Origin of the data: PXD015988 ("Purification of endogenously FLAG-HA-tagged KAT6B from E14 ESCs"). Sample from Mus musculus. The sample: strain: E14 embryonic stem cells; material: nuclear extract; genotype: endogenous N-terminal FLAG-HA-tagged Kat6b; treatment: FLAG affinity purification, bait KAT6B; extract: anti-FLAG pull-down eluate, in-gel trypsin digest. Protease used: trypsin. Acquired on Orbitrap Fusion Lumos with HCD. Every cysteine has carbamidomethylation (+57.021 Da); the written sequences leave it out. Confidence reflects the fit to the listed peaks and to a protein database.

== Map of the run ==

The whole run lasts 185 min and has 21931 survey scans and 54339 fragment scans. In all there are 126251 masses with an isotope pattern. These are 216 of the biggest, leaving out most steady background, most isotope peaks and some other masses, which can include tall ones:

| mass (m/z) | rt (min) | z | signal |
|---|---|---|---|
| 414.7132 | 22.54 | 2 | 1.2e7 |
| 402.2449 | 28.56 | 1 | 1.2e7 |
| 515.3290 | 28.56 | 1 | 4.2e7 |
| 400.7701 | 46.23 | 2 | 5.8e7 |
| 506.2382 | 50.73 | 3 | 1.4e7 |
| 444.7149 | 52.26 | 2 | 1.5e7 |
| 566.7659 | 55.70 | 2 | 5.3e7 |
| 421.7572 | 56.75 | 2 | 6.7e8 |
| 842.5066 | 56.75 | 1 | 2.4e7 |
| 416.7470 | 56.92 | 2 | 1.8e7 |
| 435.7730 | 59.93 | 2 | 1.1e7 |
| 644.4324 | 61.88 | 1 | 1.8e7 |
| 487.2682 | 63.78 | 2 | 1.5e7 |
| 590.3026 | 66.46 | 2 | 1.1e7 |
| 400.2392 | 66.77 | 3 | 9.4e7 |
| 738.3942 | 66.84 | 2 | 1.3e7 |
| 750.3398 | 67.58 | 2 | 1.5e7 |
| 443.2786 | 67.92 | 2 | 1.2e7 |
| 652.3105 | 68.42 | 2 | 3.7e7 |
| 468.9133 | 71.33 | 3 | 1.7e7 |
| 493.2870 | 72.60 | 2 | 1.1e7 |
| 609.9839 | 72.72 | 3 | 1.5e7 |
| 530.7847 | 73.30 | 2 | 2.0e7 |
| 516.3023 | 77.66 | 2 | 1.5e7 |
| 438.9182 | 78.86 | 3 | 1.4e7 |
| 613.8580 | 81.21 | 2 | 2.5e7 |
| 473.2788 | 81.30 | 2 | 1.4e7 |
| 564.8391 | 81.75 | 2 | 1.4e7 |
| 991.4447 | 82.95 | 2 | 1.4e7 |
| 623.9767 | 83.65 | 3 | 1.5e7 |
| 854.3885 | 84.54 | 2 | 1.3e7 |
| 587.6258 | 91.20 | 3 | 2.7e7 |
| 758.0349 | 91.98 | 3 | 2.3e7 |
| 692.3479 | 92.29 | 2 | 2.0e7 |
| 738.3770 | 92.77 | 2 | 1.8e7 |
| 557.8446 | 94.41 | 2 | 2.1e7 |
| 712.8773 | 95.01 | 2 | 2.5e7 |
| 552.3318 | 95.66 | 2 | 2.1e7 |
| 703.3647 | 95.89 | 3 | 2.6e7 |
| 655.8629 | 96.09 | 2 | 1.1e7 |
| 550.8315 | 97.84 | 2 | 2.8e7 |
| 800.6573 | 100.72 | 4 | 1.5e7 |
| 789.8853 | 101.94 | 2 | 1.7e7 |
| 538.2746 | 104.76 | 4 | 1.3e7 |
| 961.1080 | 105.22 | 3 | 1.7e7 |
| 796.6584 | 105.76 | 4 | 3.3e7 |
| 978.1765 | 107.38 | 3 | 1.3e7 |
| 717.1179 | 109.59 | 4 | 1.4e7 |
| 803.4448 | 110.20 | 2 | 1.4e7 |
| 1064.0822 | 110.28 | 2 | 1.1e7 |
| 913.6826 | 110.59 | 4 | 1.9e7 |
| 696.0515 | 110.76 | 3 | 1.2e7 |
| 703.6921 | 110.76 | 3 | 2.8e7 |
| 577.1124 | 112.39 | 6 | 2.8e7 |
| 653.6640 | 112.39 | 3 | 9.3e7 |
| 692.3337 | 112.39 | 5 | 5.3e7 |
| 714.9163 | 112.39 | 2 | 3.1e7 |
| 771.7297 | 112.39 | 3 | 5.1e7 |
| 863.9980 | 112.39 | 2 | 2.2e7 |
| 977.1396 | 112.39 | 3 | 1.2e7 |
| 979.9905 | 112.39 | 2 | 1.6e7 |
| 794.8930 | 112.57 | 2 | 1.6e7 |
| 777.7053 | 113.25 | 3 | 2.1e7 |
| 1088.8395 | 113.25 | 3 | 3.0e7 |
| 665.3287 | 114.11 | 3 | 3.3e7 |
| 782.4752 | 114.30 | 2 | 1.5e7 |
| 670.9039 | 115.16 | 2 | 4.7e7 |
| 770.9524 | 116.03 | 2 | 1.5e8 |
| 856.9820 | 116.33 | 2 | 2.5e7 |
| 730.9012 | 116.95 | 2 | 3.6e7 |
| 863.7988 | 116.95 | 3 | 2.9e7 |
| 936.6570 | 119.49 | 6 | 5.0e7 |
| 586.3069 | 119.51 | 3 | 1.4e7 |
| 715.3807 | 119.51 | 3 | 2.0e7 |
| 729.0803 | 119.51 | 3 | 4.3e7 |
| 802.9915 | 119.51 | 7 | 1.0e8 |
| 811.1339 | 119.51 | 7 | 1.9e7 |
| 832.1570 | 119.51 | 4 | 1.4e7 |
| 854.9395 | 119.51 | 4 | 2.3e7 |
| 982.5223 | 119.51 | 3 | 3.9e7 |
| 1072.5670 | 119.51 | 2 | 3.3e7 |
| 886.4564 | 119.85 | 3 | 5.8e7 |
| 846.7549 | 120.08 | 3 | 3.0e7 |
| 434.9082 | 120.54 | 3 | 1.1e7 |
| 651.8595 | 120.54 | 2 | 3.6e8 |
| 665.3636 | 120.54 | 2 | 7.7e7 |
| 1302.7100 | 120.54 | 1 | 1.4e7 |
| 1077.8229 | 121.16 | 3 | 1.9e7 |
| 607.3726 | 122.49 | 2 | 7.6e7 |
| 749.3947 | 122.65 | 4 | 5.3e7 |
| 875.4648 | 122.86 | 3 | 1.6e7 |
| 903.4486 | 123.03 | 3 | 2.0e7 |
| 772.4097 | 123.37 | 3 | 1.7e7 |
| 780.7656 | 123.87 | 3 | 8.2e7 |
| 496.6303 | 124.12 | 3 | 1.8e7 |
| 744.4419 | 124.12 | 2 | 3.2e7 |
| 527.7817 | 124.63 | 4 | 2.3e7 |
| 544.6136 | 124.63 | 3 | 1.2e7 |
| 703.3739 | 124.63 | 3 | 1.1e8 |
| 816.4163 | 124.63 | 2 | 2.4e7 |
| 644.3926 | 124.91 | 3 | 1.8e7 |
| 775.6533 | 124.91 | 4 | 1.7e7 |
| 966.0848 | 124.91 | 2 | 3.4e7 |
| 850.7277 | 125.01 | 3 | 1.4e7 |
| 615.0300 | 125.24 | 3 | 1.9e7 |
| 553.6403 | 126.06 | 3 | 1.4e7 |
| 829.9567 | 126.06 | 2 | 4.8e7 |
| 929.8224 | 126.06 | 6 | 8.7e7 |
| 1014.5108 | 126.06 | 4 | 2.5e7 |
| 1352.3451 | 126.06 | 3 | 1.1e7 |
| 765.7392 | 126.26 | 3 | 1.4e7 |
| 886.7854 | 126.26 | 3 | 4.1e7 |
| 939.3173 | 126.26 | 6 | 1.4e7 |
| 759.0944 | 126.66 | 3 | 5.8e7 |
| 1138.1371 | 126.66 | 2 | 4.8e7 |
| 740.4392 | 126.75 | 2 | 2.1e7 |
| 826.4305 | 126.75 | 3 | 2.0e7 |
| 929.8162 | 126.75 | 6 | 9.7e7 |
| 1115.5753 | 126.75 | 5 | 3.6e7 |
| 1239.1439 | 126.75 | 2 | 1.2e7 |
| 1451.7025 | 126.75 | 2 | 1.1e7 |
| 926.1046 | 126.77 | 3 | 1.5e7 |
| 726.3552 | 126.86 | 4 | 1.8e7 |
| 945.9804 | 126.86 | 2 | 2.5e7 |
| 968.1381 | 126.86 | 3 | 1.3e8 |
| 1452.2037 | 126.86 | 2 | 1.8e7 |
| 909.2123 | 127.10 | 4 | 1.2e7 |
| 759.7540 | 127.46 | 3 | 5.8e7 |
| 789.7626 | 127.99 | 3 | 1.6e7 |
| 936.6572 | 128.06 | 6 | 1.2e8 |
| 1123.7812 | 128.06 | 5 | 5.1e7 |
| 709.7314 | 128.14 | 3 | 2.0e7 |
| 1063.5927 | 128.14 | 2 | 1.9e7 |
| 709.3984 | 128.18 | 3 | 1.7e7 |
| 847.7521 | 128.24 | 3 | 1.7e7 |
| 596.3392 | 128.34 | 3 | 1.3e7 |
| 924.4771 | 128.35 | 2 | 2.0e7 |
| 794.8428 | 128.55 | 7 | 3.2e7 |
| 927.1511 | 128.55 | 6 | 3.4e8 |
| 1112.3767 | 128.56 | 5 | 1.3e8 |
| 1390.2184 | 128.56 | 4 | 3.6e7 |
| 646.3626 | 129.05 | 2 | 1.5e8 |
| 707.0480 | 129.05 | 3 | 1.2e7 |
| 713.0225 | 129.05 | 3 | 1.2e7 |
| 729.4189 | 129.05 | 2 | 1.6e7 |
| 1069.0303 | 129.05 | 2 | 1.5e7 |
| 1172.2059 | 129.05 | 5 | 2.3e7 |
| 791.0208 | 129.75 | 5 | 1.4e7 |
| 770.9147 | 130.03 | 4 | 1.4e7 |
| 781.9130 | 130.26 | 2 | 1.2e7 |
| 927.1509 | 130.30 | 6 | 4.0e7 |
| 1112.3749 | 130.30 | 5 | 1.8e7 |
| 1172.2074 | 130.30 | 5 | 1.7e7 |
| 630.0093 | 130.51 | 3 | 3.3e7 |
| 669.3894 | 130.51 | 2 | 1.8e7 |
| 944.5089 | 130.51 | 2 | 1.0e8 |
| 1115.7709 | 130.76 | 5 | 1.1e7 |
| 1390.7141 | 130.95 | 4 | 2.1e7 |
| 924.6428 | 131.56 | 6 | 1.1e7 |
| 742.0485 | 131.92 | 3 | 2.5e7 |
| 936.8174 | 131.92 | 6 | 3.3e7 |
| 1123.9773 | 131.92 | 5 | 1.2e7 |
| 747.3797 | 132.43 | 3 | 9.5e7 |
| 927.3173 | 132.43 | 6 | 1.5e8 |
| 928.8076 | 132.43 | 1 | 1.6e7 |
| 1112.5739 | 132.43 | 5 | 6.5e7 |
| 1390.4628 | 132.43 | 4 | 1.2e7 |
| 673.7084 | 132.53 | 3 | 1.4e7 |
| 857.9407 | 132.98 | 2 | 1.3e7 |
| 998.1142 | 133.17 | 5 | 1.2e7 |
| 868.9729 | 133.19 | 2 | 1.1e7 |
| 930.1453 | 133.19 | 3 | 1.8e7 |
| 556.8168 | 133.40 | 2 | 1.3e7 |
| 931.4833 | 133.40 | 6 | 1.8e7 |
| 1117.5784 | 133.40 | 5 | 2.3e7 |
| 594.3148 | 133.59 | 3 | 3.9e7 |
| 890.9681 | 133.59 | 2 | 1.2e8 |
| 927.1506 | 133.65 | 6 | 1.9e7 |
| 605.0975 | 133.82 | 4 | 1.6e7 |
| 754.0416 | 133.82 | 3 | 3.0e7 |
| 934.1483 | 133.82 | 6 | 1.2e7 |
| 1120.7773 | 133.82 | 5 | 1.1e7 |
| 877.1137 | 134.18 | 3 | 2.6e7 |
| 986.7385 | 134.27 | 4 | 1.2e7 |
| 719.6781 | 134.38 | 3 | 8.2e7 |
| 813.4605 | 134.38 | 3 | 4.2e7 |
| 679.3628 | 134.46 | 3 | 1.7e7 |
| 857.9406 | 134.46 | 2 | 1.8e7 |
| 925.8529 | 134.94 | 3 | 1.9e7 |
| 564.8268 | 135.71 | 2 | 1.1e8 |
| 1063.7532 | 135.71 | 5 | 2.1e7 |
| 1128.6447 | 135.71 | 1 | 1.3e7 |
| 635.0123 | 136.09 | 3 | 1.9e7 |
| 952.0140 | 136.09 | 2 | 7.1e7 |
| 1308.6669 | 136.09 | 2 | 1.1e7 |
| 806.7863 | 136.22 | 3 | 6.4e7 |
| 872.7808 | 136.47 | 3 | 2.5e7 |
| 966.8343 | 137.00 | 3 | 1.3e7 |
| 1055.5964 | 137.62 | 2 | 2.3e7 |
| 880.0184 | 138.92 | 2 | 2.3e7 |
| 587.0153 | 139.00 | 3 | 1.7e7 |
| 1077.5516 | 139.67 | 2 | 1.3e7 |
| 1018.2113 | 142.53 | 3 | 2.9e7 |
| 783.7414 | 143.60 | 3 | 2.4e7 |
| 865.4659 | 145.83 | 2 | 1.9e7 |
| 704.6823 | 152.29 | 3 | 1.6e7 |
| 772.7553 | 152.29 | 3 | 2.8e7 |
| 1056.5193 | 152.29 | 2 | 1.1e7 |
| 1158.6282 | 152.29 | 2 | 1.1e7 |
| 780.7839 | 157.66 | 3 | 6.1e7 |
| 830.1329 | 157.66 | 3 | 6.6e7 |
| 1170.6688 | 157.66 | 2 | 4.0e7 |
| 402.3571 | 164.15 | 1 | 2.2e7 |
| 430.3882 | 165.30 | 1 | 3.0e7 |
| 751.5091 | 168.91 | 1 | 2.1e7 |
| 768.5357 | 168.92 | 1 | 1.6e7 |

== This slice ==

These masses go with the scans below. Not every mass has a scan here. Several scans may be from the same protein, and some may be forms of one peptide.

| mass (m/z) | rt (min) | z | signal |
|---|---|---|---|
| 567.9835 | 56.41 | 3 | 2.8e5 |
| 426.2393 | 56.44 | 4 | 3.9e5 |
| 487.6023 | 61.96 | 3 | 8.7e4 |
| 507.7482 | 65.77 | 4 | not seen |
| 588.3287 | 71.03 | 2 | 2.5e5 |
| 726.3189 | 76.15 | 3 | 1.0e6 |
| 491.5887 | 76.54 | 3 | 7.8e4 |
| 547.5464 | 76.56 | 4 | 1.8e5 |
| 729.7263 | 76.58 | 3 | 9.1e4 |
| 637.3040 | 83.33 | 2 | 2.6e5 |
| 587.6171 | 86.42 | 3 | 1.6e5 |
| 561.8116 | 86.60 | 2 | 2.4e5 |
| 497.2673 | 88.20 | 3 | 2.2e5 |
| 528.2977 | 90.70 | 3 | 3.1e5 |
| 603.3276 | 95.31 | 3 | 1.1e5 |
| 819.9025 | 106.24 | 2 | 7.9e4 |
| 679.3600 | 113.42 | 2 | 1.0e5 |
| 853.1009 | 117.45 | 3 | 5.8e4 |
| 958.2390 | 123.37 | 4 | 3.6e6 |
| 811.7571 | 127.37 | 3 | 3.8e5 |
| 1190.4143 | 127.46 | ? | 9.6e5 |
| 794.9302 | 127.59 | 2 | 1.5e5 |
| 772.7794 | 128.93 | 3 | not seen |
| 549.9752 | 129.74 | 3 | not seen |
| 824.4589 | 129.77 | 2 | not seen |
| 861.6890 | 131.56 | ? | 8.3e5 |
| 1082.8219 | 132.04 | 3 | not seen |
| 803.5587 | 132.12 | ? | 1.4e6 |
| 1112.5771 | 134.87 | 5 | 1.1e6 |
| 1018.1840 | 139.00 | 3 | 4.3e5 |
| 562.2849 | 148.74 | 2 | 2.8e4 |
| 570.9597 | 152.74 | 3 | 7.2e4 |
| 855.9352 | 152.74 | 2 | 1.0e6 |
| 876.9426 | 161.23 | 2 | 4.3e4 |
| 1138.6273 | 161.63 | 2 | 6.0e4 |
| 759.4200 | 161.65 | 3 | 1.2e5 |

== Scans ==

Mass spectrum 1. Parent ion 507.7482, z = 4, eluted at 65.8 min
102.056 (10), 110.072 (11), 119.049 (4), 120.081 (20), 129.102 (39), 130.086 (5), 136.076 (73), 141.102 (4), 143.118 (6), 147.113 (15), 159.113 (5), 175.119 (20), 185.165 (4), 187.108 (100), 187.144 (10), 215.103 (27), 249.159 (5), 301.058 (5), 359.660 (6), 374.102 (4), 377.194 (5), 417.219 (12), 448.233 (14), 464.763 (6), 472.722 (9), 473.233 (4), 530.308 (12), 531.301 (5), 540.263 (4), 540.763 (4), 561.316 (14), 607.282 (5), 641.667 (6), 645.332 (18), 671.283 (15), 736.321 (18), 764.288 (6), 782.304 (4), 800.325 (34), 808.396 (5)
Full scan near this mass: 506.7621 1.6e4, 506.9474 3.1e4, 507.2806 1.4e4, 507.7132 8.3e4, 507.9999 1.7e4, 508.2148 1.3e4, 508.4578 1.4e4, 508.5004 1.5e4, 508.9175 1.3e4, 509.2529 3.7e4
Top hit: KNHICQYYIYDLQNR
Certainty: 90%
What each peak is: imm H 110.072, imm Y 136.076, y1 175.119, y3 417.219, b7^2+ 472.722, y4 530.308, y5 645.332, y6 808.396

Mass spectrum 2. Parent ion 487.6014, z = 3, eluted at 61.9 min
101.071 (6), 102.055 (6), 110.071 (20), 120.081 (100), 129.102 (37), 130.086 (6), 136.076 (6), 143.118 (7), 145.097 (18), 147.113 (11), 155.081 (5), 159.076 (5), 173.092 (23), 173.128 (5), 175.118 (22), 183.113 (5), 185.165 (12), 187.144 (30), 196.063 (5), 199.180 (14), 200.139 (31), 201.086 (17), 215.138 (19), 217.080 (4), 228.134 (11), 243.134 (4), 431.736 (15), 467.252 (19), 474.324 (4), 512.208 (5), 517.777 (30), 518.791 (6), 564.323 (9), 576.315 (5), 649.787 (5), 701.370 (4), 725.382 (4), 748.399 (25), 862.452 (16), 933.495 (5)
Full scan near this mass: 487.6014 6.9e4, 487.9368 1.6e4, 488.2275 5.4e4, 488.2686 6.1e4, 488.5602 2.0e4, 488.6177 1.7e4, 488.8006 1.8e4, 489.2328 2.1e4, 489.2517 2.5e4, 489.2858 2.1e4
Top hit: EALITASETLKER
Certainty: 90%
What each peak is: a1 102.055, a2 173.092, y1 175.118, b2 201.086, y7^2+ 431.736, y8^2+ 467.252, y9^2+ 517.777, y7 862.452, y8 933.495

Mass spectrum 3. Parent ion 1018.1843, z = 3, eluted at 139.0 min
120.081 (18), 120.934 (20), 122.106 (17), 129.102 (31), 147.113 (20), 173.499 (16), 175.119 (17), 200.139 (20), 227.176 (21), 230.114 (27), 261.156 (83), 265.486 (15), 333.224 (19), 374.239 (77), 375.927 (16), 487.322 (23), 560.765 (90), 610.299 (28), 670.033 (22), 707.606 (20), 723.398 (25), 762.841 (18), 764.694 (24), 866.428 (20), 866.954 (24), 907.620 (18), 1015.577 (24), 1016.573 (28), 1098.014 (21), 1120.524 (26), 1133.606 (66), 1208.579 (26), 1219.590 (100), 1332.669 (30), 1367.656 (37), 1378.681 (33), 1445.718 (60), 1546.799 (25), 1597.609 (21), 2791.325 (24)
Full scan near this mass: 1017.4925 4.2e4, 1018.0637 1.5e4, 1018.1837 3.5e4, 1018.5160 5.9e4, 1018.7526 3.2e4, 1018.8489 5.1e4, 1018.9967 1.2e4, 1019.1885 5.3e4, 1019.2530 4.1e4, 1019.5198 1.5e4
Top hit: KDDLQTNSFAVLLTQGLESNDFEILNK
Certainty: 90%
What each peak is: imm F 120.081, y1-H2O 129.102, y1 147.113, int LL 227.176, int QT 230.114, y2 261.156, y3 374.239, y4 487.322, b10^2+ 560.765, b11^2+ 610.299, b10 1120.524, y10 1208.579, b11 1219.590, b12 1332.669, y12 1378.681, b14 1546.799

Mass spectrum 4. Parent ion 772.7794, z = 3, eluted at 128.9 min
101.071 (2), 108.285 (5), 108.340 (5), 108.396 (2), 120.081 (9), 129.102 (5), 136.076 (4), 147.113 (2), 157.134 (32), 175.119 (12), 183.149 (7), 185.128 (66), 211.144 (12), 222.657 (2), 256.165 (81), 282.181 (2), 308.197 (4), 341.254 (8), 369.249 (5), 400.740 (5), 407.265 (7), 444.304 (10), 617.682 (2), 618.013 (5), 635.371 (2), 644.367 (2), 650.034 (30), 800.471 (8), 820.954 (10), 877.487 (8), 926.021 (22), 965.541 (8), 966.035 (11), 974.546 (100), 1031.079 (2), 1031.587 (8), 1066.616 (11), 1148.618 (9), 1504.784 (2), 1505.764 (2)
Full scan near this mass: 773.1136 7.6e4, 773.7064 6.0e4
Top hit: ALALPPLVVEGIEVDQLDLRR
Certainty: 90%
What each peak is: imm Q 101.071, a2 157.134, y1 175.119, int LP-CO 183.149, b2 185.128, int LP 211.144, y3^2+ 222.657, b3 256.165, int ALP 282.181, int LPP 308.197, a4 341.254, b4 369.249, y6^2+ 400.740, int PPLV 407.265, y3 444.304, int PPLVVE 635.371, y6 800.471, y14^2+ 820.954, y15^2+ 877.487, y16^2+ 926.021, y17-H2O^2+ 965.541, y17-NH3^2+ 966.035, y17^2+ 974.546, y18^2+ 1031.079, y19^2+ 1066.616

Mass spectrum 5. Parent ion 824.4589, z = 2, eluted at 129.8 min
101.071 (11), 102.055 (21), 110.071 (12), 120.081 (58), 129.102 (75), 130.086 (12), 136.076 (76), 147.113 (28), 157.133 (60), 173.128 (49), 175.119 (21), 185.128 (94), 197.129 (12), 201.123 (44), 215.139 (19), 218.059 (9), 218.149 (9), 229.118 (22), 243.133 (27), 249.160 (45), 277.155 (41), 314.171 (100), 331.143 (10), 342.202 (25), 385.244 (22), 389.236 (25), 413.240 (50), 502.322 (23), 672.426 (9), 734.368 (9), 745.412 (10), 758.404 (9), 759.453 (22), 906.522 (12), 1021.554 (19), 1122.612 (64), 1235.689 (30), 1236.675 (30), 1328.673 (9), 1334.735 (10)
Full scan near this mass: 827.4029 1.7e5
Top hit: ALEVITDFSGIILEK
Certainty: 99%
What each peak is: imm E 102.055, imm F 120.081, y1-H2O 129.102, y1-NH3 130.086, y1 147.113, a2 157.133, b2 185.128, int IT-H2O 197.129, int EV-CO 201.123, int IT 215.139, int EV 229.118, int LE 243.133, b3 314.171, int LEV 342.202, a4 385.244, y3 389.236, b4 413.240, y4 502.322, y6 672.426, y7 759.453, y8 906.522, y9 1021.554, y10 1122.612, y11 1235.689, y12 1334.735

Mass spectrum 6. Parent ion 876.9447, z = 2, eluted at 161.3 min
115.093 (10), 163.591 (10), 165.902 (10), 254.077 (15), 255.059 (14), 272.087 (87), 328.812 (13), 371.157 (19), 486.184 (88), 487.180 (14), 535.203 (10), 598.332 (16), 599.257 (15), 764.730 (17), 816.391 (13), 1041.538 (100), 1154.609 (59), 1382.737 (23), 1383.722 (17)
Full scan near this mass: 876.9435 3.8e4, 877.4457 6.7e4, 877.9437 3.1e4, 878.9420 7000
Top hit: (ac)-DNVDLLGSLADLYFR
Certainty: 35%
Next best: something else (65%)
What each peak is: b2-H2O 254.077, b2-NH3 255.059, b2 272.087, b3 371.157, b4 486.184, y4 598.332, b5 599.257, y9 1041.538, y10 1154.609, y12 1382.737

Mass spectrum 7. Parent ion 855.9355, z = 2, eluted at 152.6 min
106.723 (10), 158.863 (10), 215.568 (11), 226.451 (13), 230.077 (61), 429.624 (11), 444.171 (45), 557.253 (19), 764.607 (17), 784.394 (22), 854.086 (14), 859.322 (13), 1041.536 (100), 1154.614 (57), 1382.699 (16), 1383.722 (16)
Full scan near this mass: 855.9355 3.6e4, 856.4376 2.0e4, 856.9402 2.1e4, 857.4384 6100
Top hit: DNVDLLGSLADLYFR
Certainty: 90%
What each peak is: b2 230.077, b4 444.171, b5 557.253, y6 784.394, y9 1041.536, y10 1154.614

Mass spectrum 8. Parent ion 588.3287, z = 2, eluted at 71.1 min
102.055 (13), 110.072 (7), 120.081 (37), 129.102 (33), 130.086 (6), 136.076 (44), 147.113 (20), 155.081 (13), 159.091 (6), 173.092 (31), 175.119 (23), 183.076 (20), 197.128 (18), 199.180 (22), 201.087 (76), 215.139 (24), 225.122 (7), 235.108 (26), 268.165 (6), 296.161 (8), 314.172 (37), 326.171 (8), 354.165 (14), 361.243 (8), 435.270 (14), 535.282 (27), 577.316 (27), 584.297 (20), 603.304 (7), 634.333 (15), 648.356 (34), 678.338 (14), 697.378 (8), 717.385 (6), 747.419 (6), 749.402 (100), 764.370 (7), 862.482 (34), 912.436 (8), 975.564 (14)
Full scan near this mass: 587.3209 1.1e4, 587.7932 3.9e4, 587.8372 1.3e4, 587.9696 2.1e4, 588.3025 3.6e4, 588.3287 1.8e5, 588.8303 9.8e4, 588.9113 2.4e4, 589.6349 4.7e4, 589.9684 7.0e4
Against scan 2, the neutral mass is about 285.14 Da lighter. Shared peaks include that scan's b2. Shifted by that mass: that scan's y7 to 577.316 (y5 here), y8 to 648.356 (y6 here).
Top hit: EALITASETLK
Certainty: 99%
What each peak is: a1 102.055, y1-H2O 129.102, y1-NH3 130.086, y1 147.113, a2 173.092, b2-H2O 183.076, int IT-H2O 197.128, b2 201.087, int IT 215.139, b3-H2O 296.161, b3 314.172, y3 361.243, y5 577.316, y6 648.356, y7 749.402, y8 862.482, y9 975.564

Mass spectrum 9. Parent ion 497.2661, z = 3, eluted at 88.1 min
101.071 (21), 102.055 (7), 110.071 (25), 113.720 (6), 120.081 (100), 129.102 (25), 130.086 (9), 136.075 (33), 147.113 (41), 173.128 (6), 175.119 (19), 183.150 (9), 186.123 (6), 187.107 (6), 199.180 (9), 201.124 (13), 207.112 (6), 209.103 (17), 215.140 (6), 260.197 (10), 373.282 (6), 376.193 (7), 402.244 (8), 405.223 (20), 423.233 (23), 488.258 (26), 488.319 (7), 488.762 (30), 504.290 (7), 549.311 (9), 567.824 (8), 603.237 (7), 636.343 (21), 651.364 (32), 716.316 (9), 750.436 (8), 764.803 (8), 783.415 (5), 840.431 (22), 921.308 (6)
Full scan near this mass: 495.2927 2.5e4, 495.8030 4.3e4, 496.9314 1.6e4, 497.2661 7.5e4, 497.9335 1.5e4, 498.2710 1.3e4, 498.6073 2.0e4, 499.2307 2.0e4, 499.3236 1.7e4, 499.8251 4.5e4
Top hit: HALTVQGFSFLNR
Certainty: 99%
What each peak is: imm Q 101.071, imm H 110.071, imm F 120.081, int TV-CO 173.128, y1 175.119, int TV 201.124, b2 209.103, int LT 215.140, y3 402.244, b4-H2O 405.223, b4 423.233, b5-H2O 504.290, y4 549.311, y5 636.343, y6 783.415, y7 840.431

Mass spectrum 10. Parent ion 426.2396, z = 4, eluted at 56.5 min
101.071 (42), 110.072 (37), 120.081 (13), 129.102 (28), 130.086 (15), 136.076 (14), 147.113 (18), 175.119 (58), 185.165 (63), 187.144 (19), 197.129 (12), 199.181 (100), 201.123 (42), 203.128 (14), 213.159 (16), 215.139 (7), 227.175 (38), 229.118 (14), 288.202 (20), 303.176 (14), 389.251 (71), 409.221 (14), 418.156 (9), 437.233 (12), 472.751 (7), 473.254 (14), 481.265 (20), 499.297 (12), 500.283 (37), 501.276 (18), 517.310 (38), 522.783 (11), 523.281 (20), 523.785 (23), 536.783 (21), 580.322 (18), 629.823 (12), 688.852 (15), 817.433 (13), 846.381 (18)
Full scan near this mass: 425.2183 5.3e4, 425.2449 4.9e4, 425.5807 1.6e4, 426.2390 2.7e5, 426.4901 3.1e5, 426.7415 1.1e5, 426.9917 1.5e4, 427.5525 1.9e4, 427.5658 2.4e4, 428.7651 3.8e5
Top hit: LIVDHHGTAQLQTLR
Certainty: 99%
What each peak is: imm Q 101.071, imm H 110.072, y1 175.119, int IV-CO 185.165, int TL-CO 187.144, int TL-H2O 197.129, a2 199.181, int IV 213.159, int TL 215.139, b2 227.175, y2 288.202, y3 389.251, b8^2+ 437.233, b9^2+ 472.751, y4-H2O 499.297, y4-NH3 500.283, y4 517.310, b10^2+ 536.783, y12^2+ 688.852

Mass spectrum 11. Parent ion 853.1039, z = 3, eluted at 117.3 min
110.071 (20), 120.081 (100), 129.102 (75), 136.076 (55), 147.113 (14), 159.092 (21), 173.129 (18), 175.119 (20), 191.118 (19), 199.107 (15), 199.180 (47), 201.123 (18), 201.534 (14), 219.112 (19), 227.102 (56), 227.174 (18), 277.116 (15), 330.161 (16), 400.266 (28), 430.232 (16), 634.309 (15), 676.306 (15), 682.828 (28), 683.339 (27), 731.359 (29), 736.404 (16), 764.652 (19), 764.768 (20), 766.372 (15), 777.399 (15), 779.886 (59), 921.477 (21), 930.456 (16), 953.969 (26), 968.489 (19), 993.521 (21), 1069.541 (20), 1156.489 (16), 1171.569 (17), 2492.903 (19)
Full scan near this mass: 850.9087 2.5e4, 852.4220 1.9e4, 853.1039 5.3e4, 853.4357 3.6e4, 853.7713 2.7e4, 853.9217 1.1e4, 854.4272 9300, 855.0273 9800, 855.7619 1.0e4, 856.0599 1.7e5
Top hit: SLEEILNSIPPPPPPAM(ox)ASEAGAPR
Certainty: 90%
What each peak is: a2 173.129, y1 175.119, b2 201.123, b3 330.161, y13^2+ 634.309, y14^2+ 682.828, y15^2+ 731.359, y16^2+ 779.886, y20^2+ 993.521

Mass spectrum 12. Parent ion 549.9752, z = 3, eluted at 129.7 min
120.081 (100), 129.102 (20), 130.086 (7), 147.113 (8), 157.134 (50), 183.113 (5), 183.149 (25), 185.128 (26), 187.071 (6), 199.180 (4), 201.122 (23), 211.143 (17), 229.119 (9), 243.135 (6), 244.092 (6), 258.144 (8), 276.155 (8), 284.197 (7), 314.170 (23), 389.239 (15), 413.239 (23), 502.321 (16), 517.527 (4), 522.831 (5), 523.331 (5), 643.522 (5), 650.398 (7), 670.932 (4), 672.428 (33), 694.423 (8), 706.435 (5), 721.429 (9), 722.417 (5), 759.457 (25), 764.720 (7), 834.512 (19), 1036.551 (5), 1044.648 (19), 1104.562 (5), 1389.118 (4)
The same neutral mass as scan 5, in a different charge state and at about the same time. Shared peaks include scan 5's b2, b3, b4, y1, y3, y4, y6 and y7.
Top hit: ALEVITDFSGIILEK
Certainty: 99%
What each peak is: imm F 120.081, y1-H2O 129.102, y1-NH3 130.086, y1 147.113, a2 157.134, b2 185.128, int EV-CO 201.122, int EV 229.119, int LE 243.135, y2-H2O 258.144, y2 276.155, int GII 284.197, b3 314.170, y3 389.239, b4 413.239, y4 502.321, y6 672.428, y7 759.457

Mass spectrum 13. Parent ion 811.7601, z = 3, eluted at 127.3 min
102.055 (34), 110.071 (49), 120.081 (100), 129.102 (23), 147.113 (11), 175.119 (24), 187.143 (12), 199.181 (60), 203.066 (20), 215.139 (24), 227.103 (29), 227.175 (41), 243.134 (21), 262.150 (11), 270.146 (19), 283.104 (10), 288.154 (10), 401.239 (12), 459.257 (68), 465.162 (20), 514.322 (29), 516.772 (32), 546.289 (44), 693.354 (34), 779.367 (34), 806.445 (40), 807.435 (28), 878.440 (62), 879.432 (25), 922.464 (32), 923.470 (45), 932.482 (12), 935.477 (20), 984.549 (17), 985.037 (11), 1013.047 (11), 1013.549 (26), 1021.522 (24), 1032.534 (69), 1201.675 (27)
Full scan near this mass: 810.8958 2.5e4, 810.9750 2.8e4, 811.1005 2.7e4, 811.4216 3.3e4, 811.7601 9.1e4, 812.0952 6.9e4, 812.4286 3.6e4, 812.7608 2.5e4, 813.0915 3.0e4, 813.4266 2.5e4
Top hit: LLSSLLLTMSNNNPELFSPSQK
Certainty: 90%
What each peak is: imm E 102.055, imm F 120.081, y1-H2O 129.102, y1 147.113, int LT-CO 187.143, a2 199.181, int LT 215.139, int PE 227.103, b2 227.175, int EL 243.134, int LSS-H2O 270.146, int LSS 288.154, b4 401.239, y4 459.257, b5 514.322, y9^2+ 516.772, y5 546.289, y6 693.354, y7 806.445, y8 935.477, y9 1032.534

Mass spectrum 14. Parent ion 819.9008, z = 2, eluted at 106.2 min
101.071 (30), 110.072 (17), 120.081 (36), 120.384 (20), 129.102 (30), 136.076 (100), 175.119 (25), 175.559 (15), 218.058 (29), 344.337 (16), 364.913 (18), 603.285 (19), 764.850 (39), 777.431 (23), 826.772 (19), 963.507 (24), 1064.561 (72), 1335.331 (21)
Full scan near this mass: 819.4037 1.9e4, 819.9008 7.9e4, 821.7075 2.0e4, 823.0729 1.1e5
Top hit: GCQDITSVFLNVER as its M+1 isotope
Certainty: 90%
What each peak is: imm Q 101.071, imm F 120.081, y1 175.119, b2 218.058, y6 777.431, y8 963.507, y9 1064.561

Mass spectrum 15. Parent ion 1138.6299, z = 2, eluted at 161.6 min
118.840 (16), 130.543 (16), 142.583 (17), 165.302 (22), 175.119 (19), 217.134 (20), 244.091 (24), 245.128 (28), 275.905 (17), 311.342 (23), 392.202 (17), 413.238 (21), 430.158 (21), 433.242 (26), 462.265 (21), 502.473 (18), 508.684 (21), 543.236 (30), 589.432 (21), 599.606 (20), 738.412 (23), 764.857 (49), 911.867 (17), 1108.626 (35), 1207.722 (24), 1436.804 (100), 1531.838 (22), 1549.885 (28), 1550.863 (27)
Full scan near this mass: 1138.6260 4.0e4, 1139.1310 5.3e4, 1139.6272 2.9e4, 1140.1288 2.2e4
Top hit: DQADLLALGTAVGSILLYSTVR
Certainty: 90%
What each peak is: y1 175.119, b2 244.091, int ADLL 413.238, b4 430.158, y4 462.265, b5 543.236, y6 738.412, y10 1108.626, y14 1436.804, y15 1549.885

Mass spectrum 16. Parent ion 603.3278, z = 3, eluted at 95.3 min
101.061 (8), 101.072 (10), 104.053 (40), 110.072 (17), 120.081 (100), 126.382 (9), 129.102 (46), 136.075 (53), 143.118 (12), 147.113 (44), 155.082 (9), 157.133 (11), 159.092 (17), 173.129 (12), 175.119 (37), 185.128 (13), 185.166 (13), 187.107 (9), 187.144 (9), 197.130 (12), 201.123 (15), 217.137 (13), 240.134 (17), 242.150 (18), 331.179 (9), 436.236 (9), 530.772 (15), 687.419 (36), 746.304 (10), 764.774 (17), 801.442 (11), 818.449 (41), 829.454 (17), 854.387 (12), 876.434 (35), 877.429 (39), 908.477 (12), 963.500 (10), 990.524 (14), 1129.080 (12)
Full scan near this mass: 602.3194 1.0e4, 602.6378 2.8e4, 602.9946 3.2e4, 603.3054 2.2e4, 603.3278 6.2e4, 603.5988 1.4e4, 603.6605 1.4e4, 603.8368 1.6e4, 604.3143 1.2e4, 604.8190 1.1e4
Top hit: LQGHPNSAALMIQWLK as its M+1 isotope
Certainty: 90%
What each peak is: imm Q 101.072, imm M 104.053, imm H 110.072, y1-H2O 129.102, y1 147.113, imm W 159.092, b2 242.150, y5 687.419, b9 876.434

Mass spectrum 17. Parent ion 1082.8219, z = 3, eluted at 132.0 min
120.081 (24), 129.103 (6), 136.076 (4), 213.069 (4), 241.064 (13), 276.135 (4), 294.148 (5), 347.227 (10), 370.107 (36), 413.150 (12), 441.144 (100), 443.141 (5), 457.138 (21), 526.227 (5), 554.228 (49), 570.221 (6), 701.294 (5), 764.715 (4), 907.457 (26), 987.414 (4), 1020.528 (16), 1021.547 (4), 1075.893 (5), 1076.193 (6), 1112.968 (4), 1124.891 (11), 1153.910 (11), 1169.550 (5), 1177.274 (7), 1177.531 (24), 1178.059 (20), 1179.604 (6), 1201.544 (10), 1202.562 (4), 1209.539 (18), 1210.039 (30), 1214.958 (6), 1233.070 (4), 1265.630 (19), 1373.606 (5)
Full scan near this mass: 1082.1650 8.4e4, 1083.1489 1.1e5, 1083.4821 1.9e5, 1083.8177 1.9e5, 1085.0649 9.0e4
Top hit: EFSHAEQCLTGLQEDSFSSALSCIAESLK as its M+2 isotope
Certainty: 35%
Next best: EFSHAEQCLTGLQ(deam)EDSFSSALSCIAESLK as its M+1 isotope (25%); something else (40%)
What each peak is for the first candidate: imm F 120.081, y1-H2O 129.103, y3 347.227, b5-H2O 554.228, b6 701.294, y8 907.457, y9 1020.528, b20^2+ 1112.968, y12 1265.630, b12 1373.606

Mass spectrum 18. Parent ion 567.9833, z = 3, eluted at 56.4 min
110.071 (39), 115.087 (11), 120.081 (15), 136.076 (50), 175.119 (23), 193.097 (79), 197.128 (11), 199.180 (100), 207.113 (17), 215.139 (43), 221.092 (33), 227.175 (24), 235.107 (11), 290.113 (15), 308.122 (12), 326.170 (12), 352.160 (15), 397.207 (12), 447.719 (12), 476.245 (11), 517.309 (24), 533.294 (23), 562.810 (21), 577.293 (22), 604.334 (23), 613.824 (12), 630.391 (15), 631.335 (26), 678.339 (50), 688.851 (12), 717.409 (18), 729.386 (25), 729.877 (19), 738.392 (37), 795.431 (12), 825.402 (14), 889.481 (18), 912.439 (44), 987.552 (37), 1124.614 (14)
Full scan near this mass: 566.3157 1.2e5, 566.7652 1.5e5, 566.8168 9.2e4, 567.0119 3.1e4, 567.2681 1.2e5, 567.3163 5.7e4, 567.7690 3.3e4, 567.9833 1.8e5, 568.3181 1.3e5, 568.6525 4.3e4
The same neutral mass as scan 10, in a different charge state and at about the same time. Recurring here: that scan's b2, y1, y4 and y12^2+.
Top hit: LIVDHHGTAQLQTLR
Certainty: 99%
What each peak is: imm H 110.071, y1 175.119, int TL-H2O 197.128, a2 199.180, int TL 215.139, b2 227.175, int VDH 352.160, y4 517.309, y10^2+ 562.810, y5 630.391, y11^2+ 631.335, y12^2+ 688.851, y13-H2O^2+ 729.386, y13-NH3^2+ 729.877, y13^2+ 738.392, y9 987.552, y10 1124.614
Likely also present: GYSFTTTAER, charge 2, m/z 566.77; its peaks: b2 221.092, b3 308.122, y4 476.245, y5 577.293, y6 678.339, y7 825.402, y8 912.439

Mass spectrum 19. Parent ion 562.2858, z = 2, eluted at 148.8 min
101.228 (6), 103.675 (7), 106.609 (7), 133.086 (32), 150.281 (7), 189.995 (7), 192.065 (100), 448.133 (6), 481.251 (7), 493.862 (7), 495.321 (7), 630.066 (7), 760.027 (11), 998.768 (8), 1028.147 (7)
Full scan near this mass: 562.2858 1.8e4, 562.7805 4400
Top hit: MLHVDPQQR
Certainty: 50%
Next best: something else (50%)
What each peak is: b4 481.251

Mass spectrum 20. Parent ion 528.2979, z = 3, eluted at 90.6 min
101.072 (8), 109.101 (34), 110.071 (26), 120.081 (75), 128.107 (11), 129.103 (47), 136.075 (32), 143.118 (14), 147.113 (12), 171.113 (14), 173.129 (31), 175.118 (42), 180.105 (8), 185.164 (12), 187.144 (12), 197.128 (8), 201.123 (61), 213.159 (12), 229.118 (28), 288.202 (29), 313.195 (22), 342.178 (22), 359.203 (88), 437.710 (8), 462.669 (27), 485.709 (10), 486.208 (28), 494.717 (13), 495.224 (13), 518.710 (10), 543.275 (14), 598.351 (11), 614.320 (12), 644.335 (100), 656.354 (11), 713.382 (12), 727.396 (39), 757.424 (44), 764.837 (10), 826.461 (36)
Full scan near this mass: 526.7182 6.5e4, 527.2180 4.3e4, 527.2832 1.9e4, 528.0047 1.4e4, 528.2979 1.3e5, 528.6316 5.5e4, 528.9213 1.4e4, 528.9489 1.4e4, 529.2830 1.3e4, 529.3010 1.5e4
Top hit: LDKDAIAVLDGIPSR
Certainty: 99%
What each peak is: int AV-CO 143.118, int AV 171.113, y1 175.118, y3^2+ 180.105, int VL-CO 185.164, a2 201.123, int VL 213.159, b2 229.118, y3-NH3 342.178, y3 359.203, b5 543.275, y6 644.335, b6 656.354, b7 727.396, y7 757.424, b8 826.461

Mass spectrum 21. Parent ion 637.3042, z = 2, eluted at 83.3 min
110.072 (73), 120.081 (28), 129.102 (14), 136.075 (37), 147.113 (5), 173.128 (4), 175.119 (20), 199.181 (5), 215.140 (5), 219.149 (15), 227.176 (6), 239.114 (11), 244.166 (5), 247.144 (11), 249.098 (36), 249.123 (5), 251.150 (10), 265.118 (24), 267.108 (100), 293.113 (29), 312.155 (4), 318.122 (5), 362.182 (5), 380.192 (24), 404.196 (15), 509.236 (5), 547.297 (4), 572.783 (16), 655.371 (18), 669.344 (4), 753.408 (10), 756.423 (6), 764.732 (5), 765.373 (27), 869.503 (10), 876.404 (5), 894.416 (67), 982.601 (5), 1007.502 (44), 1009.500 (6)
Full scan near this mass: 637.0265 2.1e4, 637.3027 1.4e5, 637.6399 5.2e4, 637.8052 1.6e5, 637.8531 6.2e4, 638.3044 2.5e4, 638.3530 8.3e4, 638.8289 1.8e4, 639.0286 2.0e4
Top hit: (ac)-SHLESMVLCR
Certainty: 99%
What each peak is: imm H 110.072, y1 175.119, a2 239.114, b2-H2O 249.098, int HL 251.150, b2 267.108, y2-NH3 318.122, b3-H2O 362.182, b3 380.192, b4 509.236, y4 547.297, y9^2+ 572.783, y6 765.373, y7-H2O 876.404, y7 894.416, y8 1007.502

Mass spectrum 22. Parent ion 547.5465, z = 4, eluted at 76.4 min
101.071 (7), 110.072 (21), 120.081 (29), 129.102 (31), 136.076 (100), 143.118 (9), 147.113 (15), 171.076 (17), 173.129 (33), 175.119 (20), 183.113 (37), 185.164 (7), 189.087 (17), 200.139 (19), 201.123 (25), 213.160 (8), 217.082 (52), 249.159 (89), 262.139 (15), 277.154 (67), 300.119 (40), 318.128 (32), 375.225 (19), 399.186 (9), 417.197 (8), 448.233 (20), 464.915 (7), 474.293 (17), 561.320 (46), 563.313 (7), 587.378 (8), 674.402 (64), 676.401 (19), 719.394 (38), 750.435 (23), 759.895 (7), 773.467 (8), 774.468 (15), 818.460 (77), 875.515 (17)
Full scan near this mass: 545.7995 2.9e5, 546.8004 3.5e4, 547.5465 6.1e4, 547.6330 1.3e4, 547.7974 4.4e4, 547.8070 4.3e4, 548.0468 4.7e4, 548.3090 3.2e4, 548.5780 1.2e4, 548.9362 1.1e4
Top hit: QVTSAEHLKDQTVYIVLDK
Certainty: 90%
What each peak is: a1 101.071, imm H 110.072, y1-H2O 129.102, imm Y 136.076, y1 147.113, a2 200.139, y2 262.139, y3 375.225, b4-NH3 399.186, y4 474.293, y5 587.378, y6 750.435

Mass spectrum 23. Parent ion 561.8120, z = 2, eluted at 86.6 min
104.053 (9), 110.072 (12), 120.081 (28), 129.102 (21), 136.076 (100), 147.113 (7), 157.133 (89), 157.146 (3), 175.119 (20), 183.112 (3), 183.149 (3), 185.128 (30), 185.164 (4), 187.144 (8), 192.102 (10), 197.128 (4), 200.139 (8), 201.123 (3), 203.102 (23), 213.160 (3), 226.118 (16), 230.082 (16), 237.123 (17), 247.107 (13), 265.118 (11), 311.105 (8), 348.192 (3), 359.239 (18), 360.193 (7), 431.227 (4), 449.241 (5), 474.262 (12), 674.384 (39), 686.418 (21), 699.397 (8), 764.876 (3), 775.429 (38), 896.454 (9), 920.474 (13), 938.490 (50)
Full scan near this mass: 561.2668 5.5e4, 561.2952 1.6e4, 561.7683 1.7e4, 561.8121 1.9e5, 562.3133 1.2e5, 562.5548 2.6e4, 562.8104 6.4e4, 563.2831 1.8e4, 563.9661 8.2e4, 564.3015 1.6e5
Top hit: AIYTLSDLAR
Certainty: 99%
What each peak is: imm Y 136.076, a2 157.133, y1 175.119, int LS-H2O 183.112, b2 185.128, int LS 201.123, int YT-CO 237.123, int YT-H2O 247.107, int YT 265.118, b3 348.192, y3 359.239, b4-H2O 431.227, b4 449.241, y4 474.262, y6 674.384, y7 775.429, y8-H2O 920.474, y8 938.490

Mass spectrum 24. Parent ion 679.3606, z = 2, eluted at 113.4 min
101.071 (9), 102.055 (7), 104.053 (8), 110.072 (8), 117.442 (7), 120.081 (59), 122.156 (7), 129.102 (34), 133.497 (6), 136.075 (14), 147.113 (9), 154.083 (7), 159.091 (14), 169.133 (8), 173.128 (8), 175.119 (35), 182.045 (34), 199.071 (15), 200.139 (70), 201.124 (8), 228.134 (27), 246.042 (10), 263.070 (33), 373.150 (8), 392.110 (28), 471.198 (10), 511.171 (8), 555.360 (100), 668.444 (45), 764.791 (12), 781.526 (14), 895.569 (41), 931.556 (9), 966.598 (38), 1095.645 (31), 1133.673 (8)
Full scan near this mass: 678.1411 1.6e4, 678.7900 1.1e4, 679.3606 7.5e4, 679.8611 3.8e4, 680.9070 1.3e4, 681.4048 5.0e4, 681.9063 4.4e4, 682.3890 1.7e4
Top hit: DM(ox)EANLLPGLLR
Certainty: 99%
What each peak is: imm E 102.055, imm M 104.053, y1 175.119, b2-CH4SO 199.071, int NL-CO 200.139, int NL 228.134, b2 263.070, b3 392.110, y5 555.360, y6 668.444, y7 781.526, y8 895.569, y9 966.598, y10 1095.645

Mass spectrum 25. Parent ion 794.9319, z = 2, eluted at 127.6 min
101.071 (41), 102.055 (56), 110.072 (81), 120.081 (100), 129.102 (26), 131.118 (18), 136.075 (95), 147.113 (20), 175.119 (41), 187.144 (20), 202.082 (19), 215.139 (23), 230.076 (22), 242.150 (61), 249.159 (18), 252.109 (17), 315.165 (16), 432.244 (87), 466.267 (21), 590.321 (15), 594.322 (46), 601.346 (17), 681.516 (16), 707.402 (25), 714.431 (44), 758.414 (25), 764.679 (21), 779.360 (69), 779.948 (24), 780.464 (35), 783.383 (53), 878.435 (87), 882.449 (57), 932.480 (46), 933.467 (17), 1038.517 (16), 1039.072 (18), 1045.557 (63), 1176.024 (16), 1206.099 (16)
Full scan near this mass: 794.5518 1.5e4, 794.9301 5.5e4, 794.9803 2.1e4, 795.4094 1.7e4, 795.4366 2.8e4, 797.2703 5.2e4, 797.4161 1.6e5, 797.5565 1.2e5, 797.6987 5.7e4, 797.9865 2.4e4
Top hit: (pyro)-QLLQQLVTSYPSTK
Certainty: 90%
What each peak is: imm Q 101.071, y1-H2O 129.102, imm Y 136.075, y1 147.113, y4 432.244, b4 466.267, b5 594.322, b6 707.402, y7 783.383, y8 882.449

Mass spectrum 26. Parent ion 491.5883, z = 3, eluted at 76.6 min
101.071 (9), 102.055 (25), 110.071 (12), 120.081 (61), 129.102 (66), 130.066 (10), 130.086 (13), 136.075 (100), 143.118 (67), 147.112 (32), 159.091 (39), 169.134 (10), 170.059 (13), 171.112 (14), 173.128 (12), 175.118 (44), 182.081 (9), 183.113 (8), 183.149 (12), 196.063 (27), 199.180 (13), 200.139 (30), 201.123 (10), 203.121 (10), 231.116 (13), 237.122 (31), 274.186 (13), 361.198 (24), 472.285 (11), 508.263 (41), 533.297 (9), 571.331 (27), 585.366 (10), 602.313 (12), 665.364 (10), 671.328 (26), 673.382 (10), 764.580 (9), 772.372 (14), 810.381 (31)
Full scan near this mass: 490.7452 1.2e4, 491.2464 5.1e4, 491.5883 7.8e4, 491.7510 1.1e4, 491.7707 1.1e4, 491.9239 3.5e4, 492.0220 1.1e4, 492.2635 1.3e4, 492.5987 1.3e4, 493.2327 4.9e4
Top hit: KIESSGVTYFWR
Certainty: 99%
What each peak is: imm E 102.055, imm F 120.081, imm Y 136.075, imm W 159.091, y1 175.118, y2 361.198, y3 508.263, b6 602.313, y4 671.328, y5 772.372

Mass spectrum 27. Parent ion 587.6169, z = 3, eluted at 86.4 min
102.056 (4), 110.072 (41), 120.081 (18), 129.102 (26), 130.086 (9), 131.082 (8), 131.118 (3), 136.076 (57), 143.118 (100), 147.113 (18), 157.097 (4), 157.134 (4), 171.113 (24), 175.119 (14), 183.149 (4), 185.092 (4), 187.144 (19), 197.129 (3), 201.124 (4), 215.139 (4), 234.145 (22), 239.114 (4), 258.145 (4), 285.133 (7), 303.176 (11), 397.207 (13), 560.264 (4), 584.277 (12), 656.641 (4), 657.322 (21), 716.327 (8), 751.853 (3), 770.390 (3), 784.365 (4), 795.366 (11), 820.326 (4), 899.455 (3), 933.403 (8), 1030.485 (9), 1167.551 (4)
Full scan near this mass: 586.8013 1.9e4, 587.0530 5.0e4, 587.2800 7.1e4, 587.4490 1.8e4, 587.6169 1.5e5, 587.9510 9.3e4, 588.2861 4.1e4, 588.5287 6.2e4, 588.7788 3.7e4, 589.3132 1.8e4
Top hit: GLSAYTHMELPYYSK as its M+1 isotope
Certainty: 99%
What each peak is: imm E 102.056, imm H 110.072, y1-H2O 129.102, y1-NH3 130.086, imm Y 136.076, a2 143.118, y1 147.113, b2 171.113, int LS 201.124, y2 234.145, int TH 239.114, b3 258.145, y3 397.207, y4 560.264, y9^2+ 584.277, y5 657.322, y11^2+ 716.327, y12^2+ 751.853, y13^2+ 795.366, y7 899.455, y8 1030.485, y9 1167.551

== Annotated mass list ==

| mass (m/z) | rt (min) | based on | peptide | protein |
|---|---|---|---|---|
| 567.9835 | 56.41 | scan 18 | LIVDHHGTAQLQTLR | Ints3 |
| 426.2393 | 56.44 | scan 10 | LIVDHHGTAQLQTLR | Ints3 |
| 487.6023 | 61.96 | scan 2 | EALITASETLKER | Smc4 |
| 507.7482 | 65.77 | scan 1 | KNHICQYYIYDLQNR | Smc4 |
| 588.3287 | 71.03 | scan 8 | EALITASETLK | Smc4 |
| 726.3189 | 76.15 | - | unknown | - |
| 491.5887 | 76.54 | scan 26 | KIESSGVTYFWR | Gtf3c4 |
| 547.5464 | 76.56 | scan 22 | QVTSAEHLKDQTVYIVLDK | Orc5 |
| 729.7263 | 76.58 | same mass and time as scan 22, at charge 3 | QVTSAEHLKDQTVYIVLDK | Orc5 |
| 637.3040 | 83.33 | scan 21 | (ac)-SHLESMVLCR | Orc5 |
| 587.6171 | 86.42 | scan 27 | GLSAYTHMELPYYSK as its M+1 isotope | Orc5 |
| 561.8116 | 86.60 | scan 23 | AIYTLSDLAR | Gtf3c3 |
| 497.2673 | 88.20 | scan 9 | HALTVQGFSFLNR | Gtf3c3 |
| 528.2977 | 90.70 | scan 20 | LDKDAIAVLDGIPSR | Anapc7 |
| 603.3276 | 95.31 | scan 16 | LQGHPNSAALMIQWLK as its M+1 isotope | Wdr43 |
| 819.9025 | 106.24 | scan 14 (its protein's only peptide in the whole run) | GCQDITSVFLNVER as its M+1 isotope | Gtpbp6 (rests on one peptide) |
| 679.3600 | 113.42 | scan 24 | DM(ox)EANLLPGLLR | Orc5 |
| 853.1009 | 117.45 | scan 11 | SLEEILNSIPPPPPPAM(ox)ASEAGAPR | Smc4 |
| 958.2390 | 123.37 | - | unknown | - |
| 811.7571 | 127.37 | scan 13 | LLSSLLLTMSNNNPELFSPSQK | Anapc7 |
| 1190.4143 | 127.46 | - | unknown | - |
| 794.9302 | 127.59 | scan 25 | (pyro)-QLLQQLVTSYPSTK | Ints7 |
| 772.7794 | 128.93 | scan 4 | ALALPPLVVEGIEVDQLDLRR | Gtf3c3 |
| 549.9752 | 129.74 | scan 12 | ALEVITDFSGIILEK | Gtf3c3 |
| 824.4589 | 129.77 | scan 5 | ALEVITDFSGIILEK | Gtf3c3 |
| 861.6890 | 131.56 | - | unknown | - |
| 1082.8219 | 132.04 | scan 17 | EFSHAEQCLTGLQEDSFSSALSCIAESLK as its M+2 isotope (only a guess) | Ints7, if the peptide is right |
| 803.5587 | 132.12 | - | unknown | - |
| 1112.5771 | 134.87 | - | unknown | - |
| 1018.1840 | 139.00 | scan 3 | KDDLQTNSFAVLLTQGLESNDFEILNK | Wdr43 |
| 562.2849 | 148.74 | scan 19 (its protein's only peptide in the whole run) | MLHVDPQQR (only a guess) | Rps6ka2, if the peptide is right (rests on one peptide) |
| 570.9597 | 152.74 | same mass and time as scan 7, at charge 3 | DNVDLLGSLADLYFR | Anapc7 |
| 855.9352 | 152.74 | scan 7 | DNVDLLGSLADLYFR | Anapc7 |
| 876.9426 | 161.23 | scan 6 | (ac)-DNVDLLGSLADLYFR (only a guess) | Anapc7, if the peptide is right |
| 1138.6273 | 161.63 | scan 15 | DQADLLALGTAVGSILLYSTVR | Wdr43 |
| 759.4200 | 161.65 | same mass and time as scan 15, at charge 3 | DQADLLALGTAVGSILLYSTVR | Wdr43 |

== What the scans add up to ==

- Scans 1, 2, 8 and 11: 4 peptides of Structural maintenance of chromosomes protein 4 (Smc4, Q8CG47). These scans cover residues 55-79, 317-331 and 523-535 of its 1286 residues.
- Scans 3, 15 and 16: 3 peptides of WD repeat-containing protein 43 (Wdr43, Q6ZQL4). These scans cover residues 92-113, 452-478 and 511-526 of its 677 residues.
- Scans 4, 5, 9, 12 and 23: 4 peptides of General transcription factor IIIC, polypeptide 3 (Gtf3c3, Q3TMP1). These scans cover residues 341-355, 628-637, 786-798 and 833-853 of its 882 residues.
- Scans 7, 13 and 20: 3 peptides of Anaphase-promoting complex subunit 7 (Anapc7, Q9WVM3). These scans cover residues 21-42, 117-131 and 235-249 of its 565 residues. Scan 6 may belong here too.
- Scans 21, 22, 24 and 27: 4 peptides of Origin recognition complex subunit 5 (Orc5, Q9WUV0). These scans cover residues 2-11, 108-126, 132-143 and 293-307 of its 435 residues.